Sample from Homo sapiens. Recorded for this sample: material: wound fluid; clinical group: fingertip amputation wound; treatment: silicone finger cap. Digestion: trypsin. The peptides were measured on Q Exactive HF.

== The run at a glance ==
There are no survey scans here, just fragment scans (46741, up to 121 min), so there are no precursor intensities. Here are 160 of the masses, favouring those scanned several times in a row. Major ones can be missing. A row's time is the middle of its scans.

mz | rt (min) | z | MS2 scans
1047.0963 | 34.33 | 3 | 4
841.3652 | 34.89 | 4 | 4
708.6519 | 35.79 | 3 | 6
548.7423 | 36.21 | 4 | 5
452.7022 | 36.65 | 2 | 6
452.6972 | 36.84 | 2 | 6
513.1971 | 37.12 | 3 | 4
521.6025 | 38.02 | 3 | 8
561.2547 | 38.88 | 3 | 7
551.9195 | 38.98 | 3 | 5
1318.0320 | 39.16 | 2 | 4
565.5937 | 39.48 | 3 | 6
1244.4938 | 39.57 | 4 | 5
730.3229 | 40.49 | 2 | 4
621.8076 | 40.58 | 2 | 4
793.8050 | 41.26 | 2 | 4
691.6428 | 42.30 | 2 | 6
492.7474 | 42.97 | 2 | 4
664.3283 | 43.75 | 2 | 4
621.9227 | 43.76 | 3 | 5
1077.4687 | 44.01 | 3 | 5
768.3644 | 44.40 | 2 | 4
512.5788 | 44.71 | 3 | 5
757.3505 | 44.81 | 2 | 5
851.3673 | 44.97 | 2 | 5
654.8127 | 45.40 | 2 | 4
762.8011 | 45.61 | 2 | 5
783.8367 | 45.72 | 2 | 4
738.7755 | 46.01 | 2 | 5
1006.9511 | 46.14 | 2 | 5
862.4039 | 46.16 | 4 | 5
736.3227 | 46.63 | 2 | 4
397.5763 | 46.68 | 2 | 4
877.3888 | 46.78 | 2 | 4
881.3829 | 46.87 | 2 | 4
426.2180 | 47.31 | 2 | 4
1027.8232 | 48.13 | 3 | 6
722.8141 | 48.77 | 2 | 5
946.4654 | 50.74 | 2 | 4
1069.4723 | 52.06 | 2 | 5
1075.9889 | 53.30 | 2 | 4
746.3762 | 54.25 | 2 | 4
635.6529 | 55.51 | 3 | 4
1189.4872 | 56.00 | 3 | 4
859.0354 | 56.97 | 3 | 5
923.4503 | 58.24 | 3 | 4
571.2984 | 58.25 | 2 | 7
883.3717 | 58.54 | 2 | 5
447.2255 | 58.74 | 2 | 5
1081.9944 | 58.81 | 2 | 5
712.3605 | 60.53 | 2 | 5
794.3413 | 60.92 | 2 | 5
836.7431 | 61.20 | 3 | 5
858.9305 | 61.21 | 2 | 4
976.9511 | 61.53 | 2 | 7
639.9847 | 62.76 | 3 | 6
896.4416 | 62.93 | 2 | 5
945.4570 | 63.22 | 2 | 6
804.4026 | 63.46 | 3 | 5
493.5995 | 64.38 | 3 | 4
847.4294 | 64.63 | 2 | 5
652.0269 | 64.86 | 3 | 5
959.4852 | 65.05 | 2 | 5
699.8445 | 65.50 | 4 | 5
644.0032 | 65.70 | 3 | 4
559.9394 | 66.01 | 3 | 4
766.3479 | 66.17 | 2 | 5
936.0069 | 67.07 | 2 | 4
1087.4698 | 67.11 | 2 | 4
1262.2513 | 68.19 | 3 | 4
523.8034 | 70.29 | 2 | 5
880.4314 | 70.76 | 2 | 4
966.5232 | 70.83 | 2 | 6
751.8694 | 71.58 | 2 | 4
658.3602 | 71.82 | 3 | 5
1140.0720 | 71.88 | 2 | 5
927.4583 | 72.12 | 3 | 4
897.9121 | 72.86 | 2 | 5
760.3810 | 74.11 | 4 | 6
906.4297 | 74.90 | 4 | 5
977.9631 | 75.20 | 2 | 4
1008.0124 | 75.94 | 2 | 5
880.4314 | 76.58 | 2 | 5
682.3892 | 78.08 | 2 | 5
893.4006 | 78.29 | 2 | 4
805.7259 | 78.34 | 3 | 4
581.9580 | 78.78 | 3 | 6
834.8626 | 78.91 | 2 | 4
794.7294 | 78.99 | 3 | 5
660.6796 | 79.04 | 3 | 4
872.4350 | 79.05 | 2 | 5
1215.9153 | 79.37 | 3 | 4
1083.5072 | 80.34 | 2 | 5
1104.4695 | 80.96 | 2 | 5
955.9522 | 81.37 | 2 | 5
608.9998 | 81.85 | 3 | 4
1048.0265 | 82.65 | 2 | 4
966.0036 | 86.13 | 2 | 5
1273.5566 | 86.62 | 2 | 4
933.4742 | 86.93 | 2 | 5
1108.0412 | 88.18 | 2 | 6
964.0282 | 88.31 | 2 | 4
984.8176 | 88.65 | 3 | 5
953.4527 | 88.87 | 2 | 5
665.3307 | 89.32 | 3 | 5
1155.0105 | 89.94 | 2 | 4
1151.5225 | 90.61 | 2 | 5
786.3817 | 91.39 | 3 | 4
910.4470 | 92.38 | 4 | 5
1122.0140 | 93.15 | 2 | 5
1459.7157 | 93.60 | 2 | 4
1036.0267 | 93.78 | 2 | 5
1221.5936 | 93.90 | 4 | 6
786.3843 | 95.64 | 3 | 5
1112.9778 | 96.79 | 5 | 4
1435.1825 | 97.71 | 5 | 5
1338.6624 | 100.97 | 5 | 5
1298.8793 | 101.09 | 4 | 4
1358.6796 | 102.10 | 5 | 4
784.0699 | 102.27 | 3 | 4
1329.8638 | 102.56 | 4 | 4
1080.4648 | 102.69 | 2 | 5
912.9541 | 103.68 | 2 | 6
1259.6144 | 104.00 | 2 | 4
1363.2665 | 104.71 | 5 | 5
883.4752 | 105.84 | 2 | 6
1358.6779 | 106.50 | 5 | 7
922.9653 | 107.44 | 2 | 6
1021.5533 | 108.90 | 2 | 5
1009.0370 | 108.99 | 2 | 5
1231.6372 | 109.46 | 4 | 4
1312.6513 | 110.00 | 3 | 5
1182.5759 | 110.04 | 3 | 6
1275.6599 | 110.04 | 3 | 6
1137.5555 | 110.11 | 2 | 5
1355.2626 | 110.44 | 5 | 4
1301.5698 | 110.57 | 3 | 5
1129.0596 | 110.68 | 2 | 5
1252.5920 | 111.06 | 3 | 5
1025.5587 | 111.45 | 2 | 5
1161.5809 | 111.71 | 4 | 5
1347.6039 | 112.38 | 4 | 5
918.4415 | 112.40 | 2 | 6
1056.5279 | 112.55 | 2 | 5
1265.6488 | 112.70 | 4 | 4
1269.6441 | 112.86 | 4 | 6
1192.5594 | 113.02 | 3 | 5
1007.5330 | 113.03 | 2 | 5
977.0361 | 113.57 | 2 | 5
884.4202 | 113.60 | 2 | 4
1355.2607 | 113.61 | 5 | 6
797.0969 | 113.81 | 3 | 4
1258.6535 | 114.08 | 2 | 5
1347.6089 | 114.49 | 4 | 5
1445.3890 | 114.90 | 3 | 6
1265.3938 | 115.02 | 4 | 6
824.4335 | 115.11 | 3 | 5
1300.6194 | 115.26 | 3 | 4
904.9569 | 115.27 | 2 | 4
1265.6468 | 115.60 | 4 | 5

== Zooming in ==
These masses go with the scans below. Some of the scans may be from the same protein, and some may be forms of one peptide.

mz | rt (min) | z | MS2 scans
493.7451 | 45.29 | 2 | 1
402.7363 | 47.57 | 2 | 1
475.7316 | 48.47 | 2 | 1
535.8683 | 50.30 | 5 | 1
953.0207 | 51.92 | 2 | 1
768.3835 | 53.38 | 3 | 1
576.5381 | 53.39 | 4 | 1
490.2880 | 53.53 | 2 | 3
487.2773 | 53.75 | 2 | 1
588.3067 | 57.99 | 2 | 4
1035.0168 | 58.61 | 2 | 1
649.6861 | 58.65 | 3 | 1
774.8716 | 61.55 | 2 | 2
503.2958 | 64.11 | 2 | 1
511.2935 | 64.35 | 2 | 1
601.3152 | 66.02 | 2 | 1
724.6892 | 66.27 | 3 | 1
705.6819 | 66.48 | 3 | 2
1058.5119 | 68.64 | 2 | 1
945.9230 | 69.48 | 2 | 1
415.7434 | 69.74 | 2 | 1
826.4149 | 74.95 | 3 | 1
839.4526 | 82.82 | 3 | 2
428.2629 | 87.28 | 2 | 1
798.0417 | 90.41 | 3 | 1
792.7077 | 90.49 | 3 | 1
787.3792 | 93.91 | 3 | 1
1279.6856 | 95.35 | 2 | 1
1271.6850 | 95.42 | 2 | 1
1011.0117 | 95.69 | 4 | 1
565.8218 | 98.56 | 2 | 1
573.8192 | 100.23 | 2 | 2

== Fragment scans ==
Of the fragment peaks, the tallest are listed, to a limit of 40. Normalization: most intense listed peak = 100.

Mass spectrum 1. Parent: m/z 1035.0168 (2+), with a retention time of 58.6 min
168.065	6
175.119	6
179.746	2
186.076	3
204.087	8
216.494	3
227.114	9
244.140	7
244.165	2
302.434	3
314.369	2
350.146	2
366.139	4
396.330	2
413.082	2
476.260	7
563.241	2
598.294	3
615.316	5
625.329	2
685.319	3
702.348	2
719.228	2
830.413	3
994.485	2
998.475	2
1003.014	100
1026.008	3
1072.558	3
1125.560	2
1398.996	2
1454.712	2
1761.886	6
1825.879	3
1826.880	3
Match: SRPYM[Oxidation]AYLQIQSPAGQSR
Confidence: 0.85
Other contenders: none found
Peak annotations:
y1 175.119
y6 615.316
y7 702.348
y8 830.413
y16 1825.879
b2 244.140
b8 998.475
b12 1454.712
y6-NH3 598.294
y7-NH3 685.319
y16-CH4SO 1761.886
b2-NH3 227.114
p-CH4SO++ 1003.014
p-H2O++ 1026.008
y16 isotope 1826.880

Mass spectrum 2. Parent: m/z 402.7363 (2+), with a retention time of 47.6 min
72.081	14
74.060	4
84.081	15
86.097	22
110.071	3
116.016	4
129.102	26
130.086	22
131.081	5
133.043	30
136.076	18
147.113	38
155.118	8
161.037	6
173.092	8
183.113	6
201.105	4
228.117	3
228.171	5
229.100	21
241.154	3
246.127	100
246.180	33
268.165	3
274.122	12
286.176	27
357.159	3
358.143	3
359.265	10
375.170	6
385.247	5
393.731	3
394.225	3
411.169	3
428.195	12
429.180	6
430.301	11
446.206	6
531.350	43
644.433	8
Match: C[Carbamidomethyl]LTAIVK
Confidence: 0.99
Other contenders: none found
Peak annotations:
y1 147.113
y2 246.180
y3 359.265
y4 430.301
y5 531.350
y6 644.433
b2 274.122
b3 375.170
b4 446.206
y1-H2O 129.102
y1-NH3 130.086
y2-H2O 228.171
b3-H2O 357.159
b4-H2O 428.195
a1 133.043
a2 246.127
p-H2O++ 393.731
p-NH3++ 394.225
int(TA) 173.092
int(LTA-H2O) 268.165
int(LTA) 286.176
int(TAIV) 385.247
immonium V 72.081
immonium T 74.060
immonium K-NH3 84.081
immonium L/I 86.097

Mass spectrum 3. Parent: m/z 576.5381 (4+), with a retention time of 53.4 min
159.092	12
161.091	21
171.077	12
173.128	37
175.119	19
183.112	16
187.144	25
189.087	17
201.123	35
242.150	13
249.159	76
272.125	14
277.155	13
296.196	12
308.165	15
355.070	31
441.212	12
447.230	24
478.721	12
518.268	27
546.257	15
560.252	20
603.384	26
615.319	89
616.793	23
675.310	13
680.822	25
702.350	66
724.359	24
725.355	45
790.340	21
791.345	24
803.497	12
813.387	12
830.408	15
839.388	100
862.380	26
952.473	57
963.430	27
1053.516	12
Compared with scan 1, this peptide measures about 234.10 Da heavier. Shared peaks include scan 1's y1, y6, y7 and y8.
Match: PHSRPYM[Oxidation]AYLQIQSPAGQSR
Confidence: 0.85
Other contenders: none found
Peak annotations:
y1 175.119
y4 447.230
y5 518.268
y6 615.319
y6++ 308.165
y7 702.350
y8 830.408
b8++ 478.721
b9++ 560.252
b10++ 616.793
b11++ 680.822
y8-NH3 813.387

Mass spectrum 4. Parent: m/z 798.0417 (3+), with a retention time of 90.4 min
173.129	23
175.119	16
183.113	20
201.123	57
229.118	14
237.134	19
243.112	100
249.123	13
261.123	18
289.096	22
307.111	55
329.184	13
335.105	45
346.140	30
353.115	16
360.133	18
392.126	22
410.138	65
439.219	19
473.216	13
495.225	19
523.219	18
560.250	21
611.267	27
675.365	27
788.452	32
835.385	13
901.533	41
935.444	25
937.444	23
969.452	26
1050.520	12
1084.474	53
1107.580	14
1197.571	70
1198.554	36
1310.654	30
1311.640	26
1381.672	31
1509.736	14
Match: [Acetyl]-M[Oxidation]YGISLC[Carbamidomethyl]QAILDETKGDYEK
Confidence: 0.85
Other contenders: none found
Peak annotations:
y3 439.219
y5 611.267
y8 969.452
y9 1084.474
y10 1197.571
y11 1310.654
y12 1381.672
y13 1509.736
y14++ 835.385
y16++ 935.444
b2 353.115
b3 410.138
b4 523.219
b2-H2O 335.105
b3-CH4SO 346.140
b3-H2O 392.126
a4 495.225
int(IS-CO) 173.129
int(IS-H2O) 183.113
int(IS) 201.123
int(LD) 229.118
int(C[Carbamidomethyl]Q) 289.096
int(C[Carbamidomethyl]QA) 360.133
int(LC[Carbamidomethyl]QA) 473.216

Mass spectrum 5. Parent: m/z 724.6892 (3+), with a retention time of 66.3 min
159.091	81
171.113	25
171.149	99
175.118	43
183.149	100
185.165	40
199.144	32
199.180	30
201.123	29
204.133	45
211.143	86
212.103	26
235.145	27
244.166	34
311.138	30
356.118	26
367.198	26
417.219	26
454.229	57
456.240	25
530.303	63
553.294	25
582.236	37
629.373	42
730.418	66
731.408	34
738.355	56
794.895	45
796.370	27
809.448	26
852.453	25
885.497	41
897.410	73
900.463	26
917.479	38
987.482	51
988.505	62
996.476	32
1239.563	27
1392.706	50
Match: GDSGGPLLC[Carbamidomethyl]NNVAH[Carbamidomethyl]GIVSYGK
Confidence: 0.40
Other contenders: none found
Peak annotations:
y2 204.133
y3 367.198
y4 454.229
y5 553.294
y8 917.479
y9 988.505
y13++ 738.355
y14++ 794.895
y8-NH3 900.463
b5-H2O 356.118
int(GGP) 212.103

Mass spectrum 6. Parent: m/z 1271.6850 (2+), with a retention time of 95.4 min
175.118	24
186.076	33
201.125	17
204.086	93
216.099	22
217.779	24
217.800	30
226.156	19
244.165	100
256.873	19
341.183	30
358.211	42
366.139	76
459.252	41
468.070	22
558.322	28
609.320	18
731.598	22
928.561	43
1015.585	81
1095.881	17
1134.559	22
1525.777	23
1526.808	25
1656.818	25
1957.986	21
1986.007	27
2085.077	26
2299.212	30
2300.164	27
Match: none found

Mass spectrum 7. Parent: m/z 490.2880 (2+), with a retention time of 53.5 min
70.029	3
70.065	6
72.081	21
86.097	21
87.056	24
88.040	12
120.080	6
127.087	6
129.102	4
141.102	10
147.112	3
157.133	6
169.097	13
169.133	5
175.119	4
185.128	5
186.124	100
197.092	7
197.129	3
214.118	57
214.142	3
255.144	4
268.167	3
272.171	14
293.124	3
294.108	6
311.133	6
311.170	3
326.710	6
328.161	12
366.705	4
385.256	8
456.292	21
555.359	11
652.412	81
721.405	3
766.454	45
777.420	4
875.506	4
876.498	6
Match: NVNPVALPR
Confidence: 0.99
Other contenders: none found
Peak annotations:
y1 175.119
y2 272.171
y3 385.256
y4 456.292
y5 555.359
y6 652.412
y6++ 326.710
y7 766.454
b2 214.118
b3 328.161
y2-NH3 255.144
b2-NH3 197.092
b3-NH3 311.133
a1 87.056
a2 186.124
int(AL-CO) 157.133
int(PV-CO) 169.133
int(AL) 185.128
int(PV) 197.129
int(PVA) 268.167
int(VNP) 311.170
immonium P 70.065
immonium V 72.081
immonium L/I 86.097

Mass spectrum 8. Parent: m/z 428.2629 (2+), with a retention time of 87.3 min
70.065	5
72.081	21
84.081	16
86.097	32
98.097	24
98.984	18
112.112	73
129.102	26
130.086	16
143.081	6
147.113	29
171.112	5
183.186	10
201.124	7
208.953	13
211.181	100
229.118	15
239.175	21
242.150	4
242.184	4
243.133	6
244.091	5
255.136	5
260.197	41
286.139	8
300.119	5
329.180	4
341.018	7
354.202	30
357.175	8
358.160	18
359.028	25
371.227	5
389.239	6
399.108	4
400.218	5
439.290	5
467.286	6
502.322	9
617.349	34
Match: [Delta:H(2)C(2)]-VLDLELK
Confidence: 0.90
Other contenders: none found
Peak annotations:
y1 147.113
y2 260.197
y3 389.239
y4 502.322
y5 617.349
b2 239.175
b3 354.202
b4 467.286
y1-H2O 129.102
y1-NH3 130.086
y2-H2O 242.184
y3-H2O 371.227
a1 98.097
a2 211.181
a4 439.290
int(LD-CO) 201.124
int(LD) 229.118
int(LE) 243.133
int(DLE) 358.160
immonium V 72.081
immonium K-NH3 84.081
immonium L/I 86.097

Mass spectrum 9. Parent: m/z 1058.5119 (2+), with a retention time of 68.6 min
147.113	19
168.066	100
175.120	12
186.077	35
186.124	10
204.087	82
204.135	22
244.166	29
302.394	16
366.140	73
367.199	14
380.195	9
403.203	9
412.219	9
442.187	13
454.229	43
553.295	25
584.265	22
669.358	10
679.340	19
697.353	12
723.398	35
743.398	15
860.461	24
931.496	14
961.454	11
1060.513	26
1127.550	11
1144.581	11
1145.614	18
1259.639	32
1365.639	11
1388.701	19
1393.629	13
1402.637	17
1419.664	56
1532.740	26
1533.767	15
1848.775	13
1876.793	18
Match: GDSGGPLLC[Carbamidomethyl]NN[Deamidated]VAHGIVSYGK
Confidence: 0.55
Other contenders: GDSGGPLLC[Carbamidomethyl]N[Deamidated]NVAHGIVSYGK (prob. 0.40)
Too few site-determining ions to place the modification firmly.
Peak annotations, assuming the first:
y1 147.113
y2 204.135
y3 367.199
y4 454.229
y5 553.295
y7 723.398
y8 860.461
y9 931.496
y11 1145.614
y12 1259.639
y13 1419.664
y14 1532.740
b7 584.265
b8 697.353
b14 1393.629
y2-H2O 186.124
y13-NH3 1402.637
b8-H2O 679.340
a8 669.358

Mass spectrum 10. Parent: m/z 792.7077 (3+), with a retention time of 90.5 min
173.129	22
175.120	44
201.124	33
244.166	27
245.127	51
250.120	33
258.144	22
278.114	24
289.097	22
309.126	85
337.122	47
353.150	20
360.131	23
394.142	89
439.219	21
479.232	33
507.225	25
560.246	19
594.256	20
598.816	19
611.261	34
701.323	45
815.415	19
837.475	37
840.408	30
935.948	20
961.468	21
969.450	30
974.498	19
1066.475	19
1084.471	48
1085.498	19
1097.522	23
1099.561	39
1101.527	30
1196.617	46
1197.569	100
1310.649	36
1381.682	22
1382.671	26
Compared with scan 4, the neutral mass is about 16.00 Da lighter. The peaks in common include that scan's y3, y5, y8, y9, y10, y11 and y12. Shifted by that mass: scan 4's b2 to 337.122, b3 to 394.142, b4 to 507.225.
Match: [Acetyl]-MYGISLC[Carbamidomethyl]QAILDETKGDYEK
Confidence: 0.85
Other contenders: none found
Peak annotations:
y3 439.219
y5 611.261
y7 840.408
y8 969.450
y9 1084.471
y10 1197.569
y11 1310.649
y12 1381.682
b2 337.122
b3 394.142
b4 507.225
b5 594.256
b9 1066.475
y2-H2O 258.144
a2 309.126
a4 479.232
int(IS-CO) 173.129
int(IS) 201.124
int(C[Carbamidomethyl]Q) 289.097
int(C[Carbamidomethyl]QA) 360.131

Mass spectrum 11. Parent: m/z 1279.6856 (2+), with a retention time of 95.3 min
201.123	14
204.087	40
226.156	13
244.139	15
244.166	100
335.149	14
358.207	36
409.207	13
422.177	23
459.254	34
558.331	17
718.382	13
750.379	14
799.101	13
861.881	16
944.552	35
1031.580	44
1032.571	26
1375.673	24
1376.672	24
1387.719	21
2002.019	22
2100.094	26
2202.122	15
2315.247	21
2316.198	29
Match: no reliable match

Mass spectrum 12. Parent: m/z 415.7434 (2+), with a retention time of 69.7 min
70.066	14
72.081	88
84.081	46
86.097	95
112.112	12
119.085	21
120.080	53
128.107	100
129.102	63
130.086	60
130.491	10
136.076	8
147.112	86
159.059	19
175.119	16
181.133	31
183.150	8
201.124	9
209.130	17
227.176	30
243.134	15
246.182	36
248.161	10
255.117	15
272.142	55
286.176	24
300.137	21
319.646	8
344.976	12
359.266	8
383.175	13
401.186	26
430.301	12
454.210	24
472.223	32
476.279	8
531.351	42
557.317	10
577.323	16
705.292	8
Against scan 2, the neutral mass is about 26.01 Da heavier. Recurring here: that scan's y1, y2, y3, y4 and y5. Shifted by that mass: that scan's b2 to 300.137, b3 to 401.186, b4 to 472.223.
Match: [Delta:H(2)C(2)]-C[Carbamidomethyl]LTAIVK
Confidence: 0.90
Other contenders: none found
Peak annotations:
y1 147.112
y2 246.182
y3 359.266
y4 430.301
y5 531.351
b2 300.137
b3 401.186
b4 472.223
y1-H2O 129.102
y1-NH3 130.086
b3-H2O 383.175
b4-H2O 454.210
a1 159.059
a2 272.142
int(LTA) 286.176
immonium V 72.081
immonium K-NH3 84.081
immonium L/I 86.097

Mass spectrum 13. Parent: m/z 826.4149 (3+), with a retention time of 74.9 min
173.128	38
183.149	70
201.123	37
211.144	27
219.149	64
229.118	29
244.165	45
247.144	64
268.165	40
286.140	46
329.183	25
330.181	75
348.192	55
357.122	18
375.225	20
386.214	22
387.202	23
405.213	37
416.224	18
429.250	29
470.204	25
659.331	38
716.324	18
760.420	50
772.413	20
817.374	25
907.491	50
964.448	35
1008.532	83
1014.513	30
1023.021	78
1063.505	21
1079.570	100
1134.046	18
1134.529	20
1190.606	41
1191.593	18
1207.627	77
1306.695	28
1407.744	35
Match: LDGFPPGRPSPDNLNQIC[Carbamidomethyl]LPNR
Confidence: 0.80
Other contenders: none found
Peak annotations:
y3 386.214
y5 659.331
y6 772.413
y8 1014.513
y18++ 1023.021
b2 229.118
b3 286.140
a2 201.123

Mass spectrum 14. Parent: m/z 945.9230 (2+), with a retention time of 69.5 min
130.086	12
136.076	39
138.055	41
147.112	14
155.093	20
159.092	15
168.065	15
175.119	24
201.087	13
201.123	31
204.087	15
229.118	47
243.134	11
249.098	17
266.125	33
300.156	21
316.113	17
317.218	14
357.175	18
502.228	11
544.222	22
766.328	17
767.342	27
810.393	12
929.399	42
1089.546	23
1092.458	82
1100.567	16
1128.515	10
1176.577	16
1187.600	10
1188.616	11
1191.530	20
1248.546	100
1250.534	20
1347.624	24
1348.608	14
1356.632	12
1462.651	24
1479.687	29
Match: VEAEDVGVYYC[Carbamidomethyl]M[Oxidation]QALQ
Confidence: 0.90
Other contenders: none found
Peak annotations:
y6 766.328
y7 929.399
y8 1092.458
y9 1191.530
y10 1248.546
y11 1347.624
y12 1462.651
b2 229.118
b3 300.156
b5 544.222
y2-NH3 243.134
a2 201.123
int(EA) 201.087
immonium Y 136.076

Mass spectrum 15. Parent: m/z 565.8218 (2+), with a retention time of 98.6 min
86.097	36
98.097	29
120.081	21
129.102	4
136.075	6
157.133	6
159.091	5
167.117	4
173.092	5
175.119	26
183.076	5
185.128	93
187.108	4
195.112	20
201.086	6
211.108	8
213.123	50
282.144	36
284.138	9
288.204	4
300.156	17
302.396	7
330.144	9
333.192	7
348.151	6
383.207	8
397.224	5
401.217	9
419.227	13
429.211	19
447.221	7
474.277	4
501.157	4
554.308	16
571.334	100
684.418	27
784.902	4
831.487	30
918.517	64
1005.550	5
Match: [Delta:H(2)C(2)]-VSSFLPWIR
Confidence: 0.90
Other contenders: none found
Peak annotations:
y1 175.119
y2 288.204
y3 474.277
y4 571.334
y5 684.418
y6 831.487
y7 918.517
y8 1005.550
b2 213.123
b3 300.156
b4 447.221
y4-NH3 554.308
b2-H2O 195.112
b3-H2O 282.144
b4-H2O 429.211
a1 98.097
a2 185.128
a4 419.227
int(PW) 284.138
int(LPW) 397.224
immonium L/I 86.097
immonium F 120.081
immonium W 159.091

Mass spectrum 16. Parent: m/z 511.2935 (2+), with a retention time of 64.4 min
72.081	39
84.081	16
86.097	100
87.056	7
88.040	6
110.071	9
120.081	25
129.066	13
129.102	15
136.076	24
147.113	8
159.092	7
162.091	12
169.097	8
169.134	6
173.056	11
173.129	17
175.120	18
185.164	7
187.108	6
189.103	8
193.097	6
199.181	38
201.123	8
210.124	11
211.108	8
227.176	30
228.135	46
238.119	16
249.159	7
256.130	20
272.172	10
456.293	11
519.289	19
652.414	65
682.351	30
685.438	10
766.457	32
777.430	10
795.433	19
Compared with scan 7, this peptide measures about 42.01 Da heavier. Shared peaks include scan 7's y1, y2, y4, y6 and y7. Moved by the same mass: that scan's b2 to 256.130.
Match: [Acetyl]-NVNPVALPR
Confidence: 0.75
Other contenders: none found
Peak annotations:
y1 175.120
y2 272.172
y4 456.293
y6 652.414
y7 766.457
b2 256.130
b2-H2O 238.119
a1 129.066
a2 228.135
immonium V 72.081
immonium L/I 86.097
immonium N 87.056

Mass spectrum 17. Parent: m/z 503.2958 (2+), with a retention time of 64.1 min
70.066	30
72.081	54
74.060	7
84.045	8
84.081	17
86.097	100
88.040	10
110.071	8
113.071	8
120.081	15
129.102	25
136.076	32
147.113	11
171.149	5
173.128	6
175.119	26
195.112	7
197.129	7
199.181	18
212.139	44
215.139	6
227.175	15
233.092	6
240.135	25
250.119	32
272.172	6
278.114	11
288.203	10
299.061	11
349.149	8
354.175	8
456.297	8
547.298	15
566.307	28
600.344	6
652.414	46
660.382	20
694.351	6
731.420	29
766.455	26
Relative to scan 7, the neutral mass is about 26.02 Da heavier. Recurring here: that scan's y1, y2, y4, y6 and y7. Shifted by that mass: that scan's b2 to 240.135, b3 to 354.175.
Match: [Delta:H(2)C(2)]-NVNPVALPR
Confidence: 0.85
Other contenders: none found
Peak annotations:
y1 175.119
y2 272.172
y4 456.297
y6 652.414
y7 766.455
b2 240.135
b3 354.175
a1 113.071
a2 212.139
int(PV) 197.129
immonium P 70.066
immonium V 72.081
immonium L/I 86.097

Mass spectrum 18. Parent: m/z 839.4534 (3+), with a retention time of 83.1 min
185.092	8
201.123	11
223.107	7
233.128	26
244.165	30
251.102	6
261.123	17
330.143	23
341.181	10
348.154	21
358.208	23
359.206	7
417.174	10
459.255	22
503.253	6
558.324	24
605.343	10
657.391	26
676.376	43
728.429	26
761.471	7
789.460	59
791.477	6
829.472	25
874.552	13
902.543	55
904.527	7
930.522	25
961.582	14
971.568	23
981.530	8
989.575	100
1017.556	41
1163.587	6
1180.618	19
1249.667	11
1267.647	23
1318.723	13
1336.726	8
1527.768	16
Match: RYTIAALLSPYSYSTTAVVTNPK
Confidence: 0.99
Other contenders: none found
Peak annotations:
y2 244.165
y3 358.208
y4 459.255
y5 558.324
y6 657.391
y7 728.429
y8 829.472
y9 930.522
y10 1017.556
y11 1180.618
y12 1267.647
y14 1527.768
b5 605.343
b6 676.376
b7 789.460
b8 902.543
b9 989.575
b12 1336.726
y3-NH3 341.181
y11-NH3 1163.587
b9-H2O 971.568
b12-H2O 1318.723
a8 874.552
a9 961.582
int(SP) 185.092
int(LS) 201.123
int(YS-CO) 223.107
int(PY-CO) 233.128
int(YS) 251.102
int(PY) 261.123
int(SPY-H2O) 330.143
int(SPY) 348.154

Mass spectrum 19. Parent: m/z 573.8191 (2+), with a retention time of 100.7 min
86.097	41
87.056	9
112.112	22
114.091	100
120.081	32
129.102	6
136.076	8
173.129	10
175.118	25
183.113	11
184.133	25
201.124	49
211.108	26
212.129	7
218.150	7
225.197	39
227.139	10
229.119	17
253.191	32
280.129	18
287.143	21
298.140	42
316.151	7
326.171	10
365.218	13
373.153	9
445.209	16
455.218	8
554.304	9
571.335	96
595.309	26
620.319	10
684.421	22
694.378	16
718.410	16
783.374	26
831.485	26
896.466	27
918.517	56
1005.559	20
Relative to scan 15, the neutral mass is about 15.99 Da heavier. Shared peaks include that scan's y1, y4, y5, y6, y7 and y8. Shifted by that mass: that scan's b2 to 229.119, b3 to 316.151.
Match: [Acetyl]-VSSFLPWIR
Confidence: 0.90
Other contenders: none found
Peak annotations:
y1 175.118
y4 571.335
y5 684.421
y6 831.485
y7 918.517
y8 1005.559
b2 229.119
b3 316.151
y4-NH3 554.304
b2-H2O 211.108
b3-H2O 298.140
b4-H2O 445.209
a1 114.091
a2 201.124
immonium L/I 86.097
immonium F 120.081

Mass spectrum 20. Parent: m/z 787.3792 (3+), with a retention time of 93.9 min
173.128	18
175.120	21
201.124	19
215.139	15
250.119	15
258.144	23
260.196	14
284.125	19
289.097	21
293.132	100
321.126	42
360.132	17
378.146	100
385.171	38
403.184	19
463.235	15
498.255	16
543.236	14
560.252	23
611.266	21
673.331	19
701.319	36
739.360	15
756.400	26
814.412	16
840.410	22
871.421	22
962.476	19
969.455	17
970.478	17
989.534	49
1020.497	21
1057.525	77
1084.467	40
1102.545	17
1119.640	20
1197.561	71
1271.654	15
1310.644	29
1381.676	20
Relative to scan 10, the neutral mass is about 15.99 Da lighter. Shared peaks include scan 10's y5, y7, y8, y9, y10, y11 and y12. Shifted by that mass: that scan's b3 to 378.146.
Match: [Delta:H(2)C(2)]-MYGISLC[Carbamidomethyl]QAILDETKGDYEK
Confidence: 0.80
Other contenders: none found
Peak annotations:
y5 611.266
y6 739.360
y7 840.410
y8 969.455
y9 1084.467
y10 1197.561
y11 1310.644
y12 1381.676
y18++ 1020.497
b2 321.126
b3 378.146
y2-H2O 258.144
b3-H2O 360.132
b5-H2O 560.252
b6-H2O 673.331
a2 293.132
int(IS-CO) 173.128
int(IS) 201.124
int(C[Carbamidomethyl]Q) 289.097

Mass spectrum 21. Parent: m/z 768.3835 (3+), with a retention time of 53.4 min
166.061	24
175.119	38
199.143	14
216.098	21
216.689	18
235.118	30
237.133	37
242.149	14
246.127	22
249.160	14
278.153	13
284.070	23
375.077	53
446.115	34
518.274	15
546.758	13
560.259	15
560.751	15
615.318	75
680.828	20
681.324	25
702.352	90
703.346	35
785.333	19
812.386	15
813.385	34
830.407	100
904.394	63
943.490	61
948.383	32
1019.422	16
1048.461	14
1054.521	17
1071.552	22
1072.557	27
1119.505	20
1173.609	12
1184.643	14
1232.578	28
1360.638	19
Same neutral mass as scan 3, in a different charge state and at about the same time. Shared peaks include that scan's b9++, b11++, y1, y5, y6, y7 and y8.
Match: PHSRPYM[Oxidation]AYLQIQSPAGQSR
Confidence: 0.85
Other contenders: none found
Peak annotations:
y1 175.119
y5 518.274
y6 615.318
y7 702.352
y8 830.407
y9 943.490
y10 1071.552
y11 1184.643
b2 235.118
b9 1119.505
b9++ 560.259
b10 1232.578
b11 1360.638
b11++ 680.828
y8-H2O 812.386
y8-NH3 813.385
y10-NH3 1054.521
int(QS) 216.098
int(LQ) 242.149
b11++ isotope 681.324
y10 isotope 1072.557

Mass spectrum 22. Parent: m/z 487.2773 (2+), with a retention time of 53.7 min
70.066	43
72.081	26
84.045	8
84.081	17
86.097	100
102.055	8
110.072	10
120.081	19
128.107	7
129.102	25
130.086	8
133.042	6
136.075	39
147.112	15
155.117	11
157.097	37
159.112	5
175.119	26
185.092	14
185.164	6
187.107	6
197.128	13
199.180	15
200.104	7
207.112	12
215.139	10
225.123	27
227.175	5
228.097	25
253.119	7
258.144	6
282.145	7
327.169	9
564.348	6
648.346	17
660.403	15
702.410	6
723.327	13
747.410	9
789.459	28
Match: SPPQYLLR
Confidence: 0.50
Other contenders: SPETKQRK (prob. 0.10)
More than one peptide fits the precursor and some of the fragments.
Peak annotations, assuming the first:
y1 175.119
y4 564.348
y6 789.459
b2 185.092
b3 282.145
a2 157.097
int(LL-CO) 199.180
int(LL) 227.175
immonium P 70.066
immonium Q-NH3 84.045
immonium L/I 86.097
immonium Y 136.075

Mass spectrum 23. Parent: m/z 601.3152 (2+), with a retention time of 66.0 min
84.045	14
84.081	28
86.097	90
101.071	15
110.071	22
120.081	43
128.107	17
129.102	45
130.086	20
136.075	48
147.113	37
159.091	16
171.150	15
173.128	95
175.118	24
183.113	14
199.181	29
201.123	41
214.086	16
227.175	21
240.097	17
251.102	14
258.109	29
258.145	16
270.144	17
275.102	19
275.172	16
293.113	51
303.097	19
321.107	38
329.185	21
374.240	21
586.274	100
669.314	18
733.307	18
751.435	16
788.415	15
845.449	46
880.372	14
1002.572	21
Match: [Delta:H(2)C(2)]-SSGVPPEVFTR
Confidence: 0.35
Other contenders: none found
Peak annotations:
y1 175.118
y7 845.449
b3 258.109
b3-H2O 240.097
immonium E-H2O 84.045
immonium F 120.081

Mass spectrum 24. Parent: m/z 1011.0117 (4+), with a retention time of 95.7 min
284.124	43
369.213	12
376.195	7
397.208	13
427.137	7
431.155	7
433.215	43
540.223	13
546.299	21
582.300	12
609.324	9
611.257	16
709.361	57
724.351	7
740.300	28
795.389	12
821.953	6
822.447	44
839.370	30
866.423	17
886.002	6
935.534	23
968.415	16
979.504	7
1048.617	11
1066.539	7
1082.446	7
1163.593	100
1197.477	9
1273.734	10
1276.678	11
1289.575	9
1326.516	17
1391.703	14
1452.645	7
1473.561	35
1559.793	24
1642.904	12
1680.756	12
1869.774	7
Match: SSQSLLHSN[Deamidated]GYNYLDWYLQKPGQSPQLLIYLGSNR
Confidence: 0.60
Other contenders: SSQSLLHSNGYN[Deamidated]YLDWYLQKPGQSPQLLIYLGSNR (prob. 0.15)
Too few site-determining ions to place the modification firmly.
Peak annotations, assuming the first:
y3 376.195
y4 433.215
y5 546.299
y6 709.361
y7 822.447
y8 935.534
y9 1048.617
y11 1273.734
y15 1642.904
y15++ 821.953
y16++ 886.002
b12 1289.575
b13 1452.645
b15 1680.756

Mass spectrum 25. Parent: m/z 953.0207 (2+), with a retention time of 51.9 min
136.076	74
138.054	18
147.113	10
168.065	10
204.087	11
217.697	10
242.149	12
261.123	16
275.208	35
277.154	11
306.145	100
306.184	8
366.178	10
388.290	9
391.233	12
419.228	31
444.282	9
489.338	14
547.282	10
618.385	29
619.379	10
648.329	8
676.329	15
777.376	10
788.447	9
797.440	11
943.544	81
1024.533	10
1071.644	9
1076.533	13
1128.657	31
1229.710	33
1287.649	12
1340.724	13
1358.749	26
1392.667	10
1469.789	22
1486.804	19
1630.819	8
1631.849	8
Match: AAYLQETGKPLDETLKK
Confidence: 0.99
Other contenders: none found
Peak annotations:
y1 147.113
y2 275.208
y3 388.290
y4 489.338
y5 618.385
y8 943.544
y9 1071.644
y10 1128.657
y11 1229.710
y12 1358.749
y13 1486.804
b3 306.145
b4 419.228
b5 547.282
b6 676.329
b7 777.376
b12 1287.649
b15 1630.819
y12-H2O 1340.724
y13-NH3 1469.789
a4 391.233
a6 648.329
int(LQ) 242.149
int(YL) 277.154
immonium Y 136.076

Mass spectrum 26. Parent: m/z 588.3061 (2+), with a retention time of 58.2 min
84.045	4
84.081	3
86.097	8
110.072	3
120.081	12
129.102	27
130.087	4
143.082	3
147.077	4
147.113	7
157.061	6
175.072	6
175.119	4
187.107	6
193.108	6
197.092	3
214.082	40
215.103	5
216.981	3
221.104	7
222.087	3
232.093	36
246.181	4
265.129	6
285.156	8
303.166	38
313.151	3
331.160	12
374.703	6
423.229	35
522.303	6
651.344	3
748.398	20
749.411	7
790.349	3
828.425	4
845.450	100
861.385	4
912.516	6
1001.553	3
Match: SSGVPPEVFTR
Confidence: 0.99
Other contenders: none found
Peak annotations:
y1 175.119
y4 522.303
y5 651.344
y6 748.398
y6++ 374.703
y7 845.450
b2 175.072
b3 232.093
b4 331.160
y7-NH3 828.425
b2-H2O 157.061
b3-H2O 214.082
b4-H2O 313.151
a2 147.077
a4 303.166
immonium E-H2O 84.045
immonium F 120.081

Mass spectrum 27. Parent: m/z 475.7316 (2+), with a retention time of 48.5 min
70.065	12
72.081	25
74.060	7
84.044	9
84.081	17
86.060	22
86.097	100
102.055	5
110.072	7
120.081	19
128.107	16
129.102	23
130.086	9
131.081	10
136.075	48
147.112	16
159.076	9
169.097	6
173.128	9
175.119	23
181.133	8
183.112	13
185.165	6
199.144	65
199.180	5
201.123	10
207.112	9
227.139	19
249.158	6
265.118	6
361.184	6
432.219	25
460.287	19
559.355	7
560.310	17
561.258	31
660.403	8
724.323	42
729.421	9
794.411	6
Match: [Acetyl]-ALYEAGER
Confidence: 0.80
Other contenders: none found
Peak annotations:
y1 175.119
y3 361.184
y4 432.219
y5 561.258
y6 724.323
b2 227.139
a1 86.060
a2 199.144
immonium E-H2O 84.044
immonium L/I 86.097
immonium E 102.055
immonium Y 136.075

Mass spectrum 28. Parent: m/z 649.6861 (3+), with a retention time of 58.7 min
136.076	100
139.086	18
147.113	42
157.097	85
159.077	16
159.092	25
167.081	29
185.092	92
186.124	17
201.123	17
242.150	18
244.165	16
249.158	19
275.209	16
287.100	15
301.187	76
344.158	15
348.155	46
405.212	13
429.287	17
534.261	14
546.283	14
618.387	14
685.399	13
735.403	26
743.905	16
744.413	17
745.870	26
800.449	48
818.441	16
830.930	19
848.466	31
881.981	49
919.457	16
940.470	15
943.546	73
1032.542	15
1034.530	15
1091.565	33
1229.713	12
Compared with scan 25, this peptide measures about 42.01 Da heavier. Shared peaks include that scan's y1, y2, y5, y8 and y11. Moved by the same mass: scan 25's b3 to 348.155.
Match: [Acetyl]-AAYLQETGKPLDETLKK
Confidence: 0.80
Other contenders: none found
Peak annotations:
y1 147.113
y2 275.209
y5 618.387
y8 943.546
y11 1229.713
y13++ 743.905
y14++ 800.449
y15++ 881.981
b2 185.092
b3 348.155
y13-NH3++ 735.403
b2-H2O 167.081
a2 157.097
int(TG) 159.077
int(GK) 186.124
int(LQ) 242.150
int(YLQ) 405.212
immonium Y 136.076

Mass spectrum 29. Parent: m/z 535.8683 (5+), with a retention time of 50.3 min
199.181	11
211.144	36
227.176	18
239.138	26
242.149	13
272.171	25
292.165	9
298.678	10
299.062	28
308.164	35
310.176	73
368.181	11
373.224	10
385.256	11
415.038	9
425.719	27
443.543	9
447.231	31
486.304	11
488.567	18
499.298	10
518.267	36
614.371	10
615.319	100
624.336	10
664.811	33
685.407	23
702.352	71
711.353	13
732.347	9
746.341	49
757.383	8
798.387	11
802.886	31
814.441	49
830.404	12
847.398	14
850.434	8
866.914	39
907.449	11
Compared with scan 21, this peptide measures about 372.18 Da heavier. The peaks in common include scan 21's y5, y6, y7 and y8. Shifted by that mass, divided by the ion's charge: that scan's b9++ to 746.341 (b12++ here), b11++ to 866.914 (b14++ here).
Match: ESRPHSRPYM[Oxidation]AYLQIQSPAGQSR
Confidence: 0.90
Other contenders: none found
Peak annotations:
y4 447.231
y5 518.267
y6 615.319
y6++ 308.164
y7 702.352
y8 830.404
b7 850.434
b7++ 425.719
b11++ 664.811
b11+++ 443.543
b12++ 746.341
b13++ 802.886
b14++ 866.914
int(LQ) 242.149

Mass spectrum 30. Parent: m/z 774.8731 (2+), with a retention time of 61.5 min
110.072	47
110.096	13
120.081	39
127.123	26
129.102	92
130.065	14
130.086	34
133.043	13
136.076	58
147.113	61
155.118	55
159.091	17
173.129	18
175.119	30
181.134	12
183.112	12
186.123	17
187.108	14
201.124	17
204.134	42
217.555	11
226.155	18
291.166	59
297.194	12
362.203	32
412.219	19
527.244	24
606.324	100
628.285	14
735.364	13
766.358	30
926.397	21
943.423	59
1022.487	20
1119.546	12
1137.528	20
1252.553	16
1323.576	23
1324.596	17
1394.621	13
Match: [Delta:H(2)C(2)]-KAADDTWEPFASGK
Confidence: 0.90
Other contenders: none found
Peak annotations:
y1 147.113
y2 204.134
y3 291.166
y4 362.203
y6 606.324
y7 735.364
y9 1022.487
y10 1137.528
y11 1252.553
y12 1323.576
y13 1394.621
b1 155.118
b2 226.155
b3 297.194
b4 412.219
b5 527.244
b6 628.285
b8 943.423
y1-H2O 129.102
y1-NH3 130.086
y2-H2O 186.123
y2-NH3 187.108
b8-NH3 926.397
a1 127.123
p-NH3++ 766.358
immonium F 120.081
immonium W 159.091

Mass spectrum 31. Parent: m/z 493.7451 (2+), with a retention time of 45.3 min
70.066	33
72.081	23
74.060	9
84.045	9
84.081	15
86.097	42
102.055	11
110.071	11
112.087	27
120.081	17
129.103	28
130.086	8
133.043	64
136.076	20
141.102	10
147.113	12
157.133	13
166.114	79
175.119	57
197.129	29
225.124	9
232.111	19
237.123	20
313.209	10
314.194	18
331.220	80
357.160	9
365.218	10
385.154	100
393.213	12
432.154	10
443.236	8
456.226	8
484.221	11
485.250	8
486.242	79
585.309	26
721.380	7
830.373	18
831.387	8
Match: [Gln->pyro-Glu]-QIC[Carbamidomethyl]VGDRR
Confidence: 0.99
Other contenders: none found
Peak annotations:
y1 175.119
y2 331.220
b2 225.124
b3 385.154
b4 484.221
y2-H2O 313.209
y2-NH3 314.194
y4-NH3 486.242
y5-NH3 585.309
a1 84.045
a2 197.129
a3 357.160
a4 456.226
int(C[Carbamidomethyl]VGD) 432.154
immonium V 72.081
immonium L/I 86.097
immonium R-NH3 112.087
immonium C(cam) 133.043

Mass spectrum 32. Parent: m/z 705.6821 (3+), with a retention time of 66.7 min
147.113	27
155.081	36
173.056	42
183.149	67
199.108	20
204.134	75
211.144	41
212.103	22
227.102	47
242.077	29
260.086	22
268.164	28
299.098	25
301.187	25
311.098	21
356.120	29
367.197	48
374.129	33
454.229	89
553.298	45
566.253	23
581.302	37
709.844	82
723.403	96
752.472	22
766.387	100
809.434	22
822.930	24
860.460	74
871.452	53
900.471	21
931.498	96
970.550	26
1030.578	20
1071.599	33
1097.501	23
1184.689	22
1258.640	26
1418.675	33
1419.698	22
Match: GDSGGPLLC[Carbamidomethyl]NNVAHGIVSYGK
Confidence: 0.99
Other contenders: none found
Peak annotations:
y1 147.113
y2 204.134
y3 367.197
y4 454.229
y5 553.298
y7 723.403
y8 860.460
y9 931.498
y12 1258.640
y13 1418.675
y13++ 709.844
y14++ 766.387
y15++ 822.930
y16++ 871.452
b2 173.056
b3 260.086
b5 374.129
b3-H2O 242.077
b4-H2O 299.098
b5-H2O 356.120
b7-H2O 566.253
int(GP) 155.081
int(PL-CO) 183.149
int(PL) 211.144
int(GGP) 212.103
int(GPL) 268.164

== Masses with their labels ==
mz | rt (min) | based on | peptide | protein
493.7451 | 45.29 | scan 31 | [Gln->pyro-Glu]-QIC[Carbamidomethyl]VGDRR | CTSG
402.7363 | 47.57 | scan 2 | C[Carbamidomethyl]LTAIVK | ANXA1
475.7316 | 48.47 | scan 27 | [Acetyl]-ALYEAGER (uncertain) | ANXA1, if the peptide is right
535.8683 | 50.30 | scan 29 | ESRPHSRPYM[Oxidation]AYLQIQSPAGQSR | CTSG
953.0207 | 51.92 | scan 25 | AAYLQETGKPLDETLKK | ANXA1
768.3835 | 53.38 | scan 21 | PHSRPYM[Oxidation]AYLQIQSPAGQSR | CTSG
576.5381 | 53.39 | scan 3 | PHSRPYM[Oxidation]AYLQIQSPAGQSR | CTSG
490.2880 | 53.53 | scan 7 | NVNPVALPR | CTSG
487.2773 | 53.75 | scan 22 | SPPQYLLR (uncertain) | IGLV5-45, if the peptide is right
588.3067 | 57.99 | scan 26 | SSGVPPEVFTR | CTSG
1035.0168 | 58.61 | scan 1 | SRPYM[Oxidation]AYLQIQSPAGQSR | CTSG
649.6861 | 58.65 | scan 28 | [Acetyl]-AAYLQETGKPLDETLKK (uncertain) | ANXA1, if the peptide is right
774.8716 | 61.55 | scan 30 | [Delta:H(2)C(2)]-KAADDTWEPFASGK | TTR
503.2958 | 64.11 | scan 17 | [Delta:H(2)C(2)]-NVNPVALPR | CTSG
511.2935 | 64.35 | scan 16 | [Acetyl]-NVNPVALPR (uncertain) | CTSG, if the peptide is right
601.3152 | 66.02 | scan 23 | [Delta:H(2)C(2)]-SSGVPPEVFTR (only a guess) | CTSG, if the peptide is right
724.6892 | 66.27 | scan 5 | GDSGGPLLC[Carbamidomethyl]NNVAH[Carbamidomethyl]GIVSYGK (only a guess) | CTSG, if the peptide is right
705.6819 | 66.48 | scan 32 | GDSGGPLLC[Carbamidomethyl]NNVAHGIVSYGK | CTSG
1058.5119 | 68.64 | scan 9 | GDSGGPLLC[Carbamidomethyl]NN[Deamidated]VAHGIVSYGK (site uncertain) | CTSG
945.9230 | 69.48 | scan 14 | VEAEDVGVYYC[Carbamidomethyl]M[Oxidation]QALQ | IGKV2D-28
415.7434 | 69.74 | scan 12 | [Delta:H(2)C(2)]-C[Carbamidomethyl]LTAIVK | ANXA1
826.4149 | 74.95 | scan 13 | LDGFPPGRPSPDNLNQIC[Carbamidomethyl]LPNR (uncertain) | ECM1, if the peptide is right
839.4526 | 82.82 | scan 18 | RYTIAALLSPYSYSTTAVVTNPK | TTR
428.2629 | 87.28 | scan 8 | [Delta:H(2)C(2)]-VLDLELK | ANXA1
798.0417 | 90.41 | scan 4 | [Acetyl]-M[Oxidation]YGISLC[Carbamidomethyl]QAILDETKGDYEK | ANXA1
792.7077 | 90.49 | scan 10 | [Acetyl]-MYGISLC[Carbamidomethyl]QAILDETKGDYEK | ANXA1
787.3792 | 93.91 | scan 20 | [Delta:H(2)C(2)]-MYGISLC[Carbamidomethyl]QAILDETKGDYEK (uncertain) | ANXA1, if the peptide is right
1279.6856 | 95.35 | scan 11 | no label | -
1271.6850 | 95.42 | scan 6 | no label | -
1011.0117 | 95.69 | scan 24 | SSQSLLHSN[Deamidated]GYNYLDWYLQKPGQSPQLLIYLGSNR (uncertain) | IGKV2D-28, if the peptide is right
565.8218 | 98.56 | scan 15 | [Delta:H(2)C(2)]-VSSFLPWIR | CTSG
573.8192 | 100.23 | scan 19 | [Acetyl]-VSSFLPWIR | CTSG

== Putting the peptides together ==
- Scans 1, 3, 7, 9, 15, 17, 19, 21, 26, 29, 31 and 32: 8 peptides of Cathepsin G (CTSG, P08311). These scans cover residues 26-48, 123-131, 184-191 and 199-239 of its 255 residues. Scans 5, 16 and 23 may belong here too.
- Scans 2, 4, 8, 10, 12 and 25: 4 peptides of Annexin A1 (ANXA1, P04083). These scans cover residues 82-98, 251-257, 263-269 and 318-337 of its 346 residues. Scans 20, 27 and 28 may belong here too.
- Scans 18 and 30: 2 peptides of Transthyretin (TTR, P02766). These scans cover residues 55-68 and 124-146 of its 147 residues.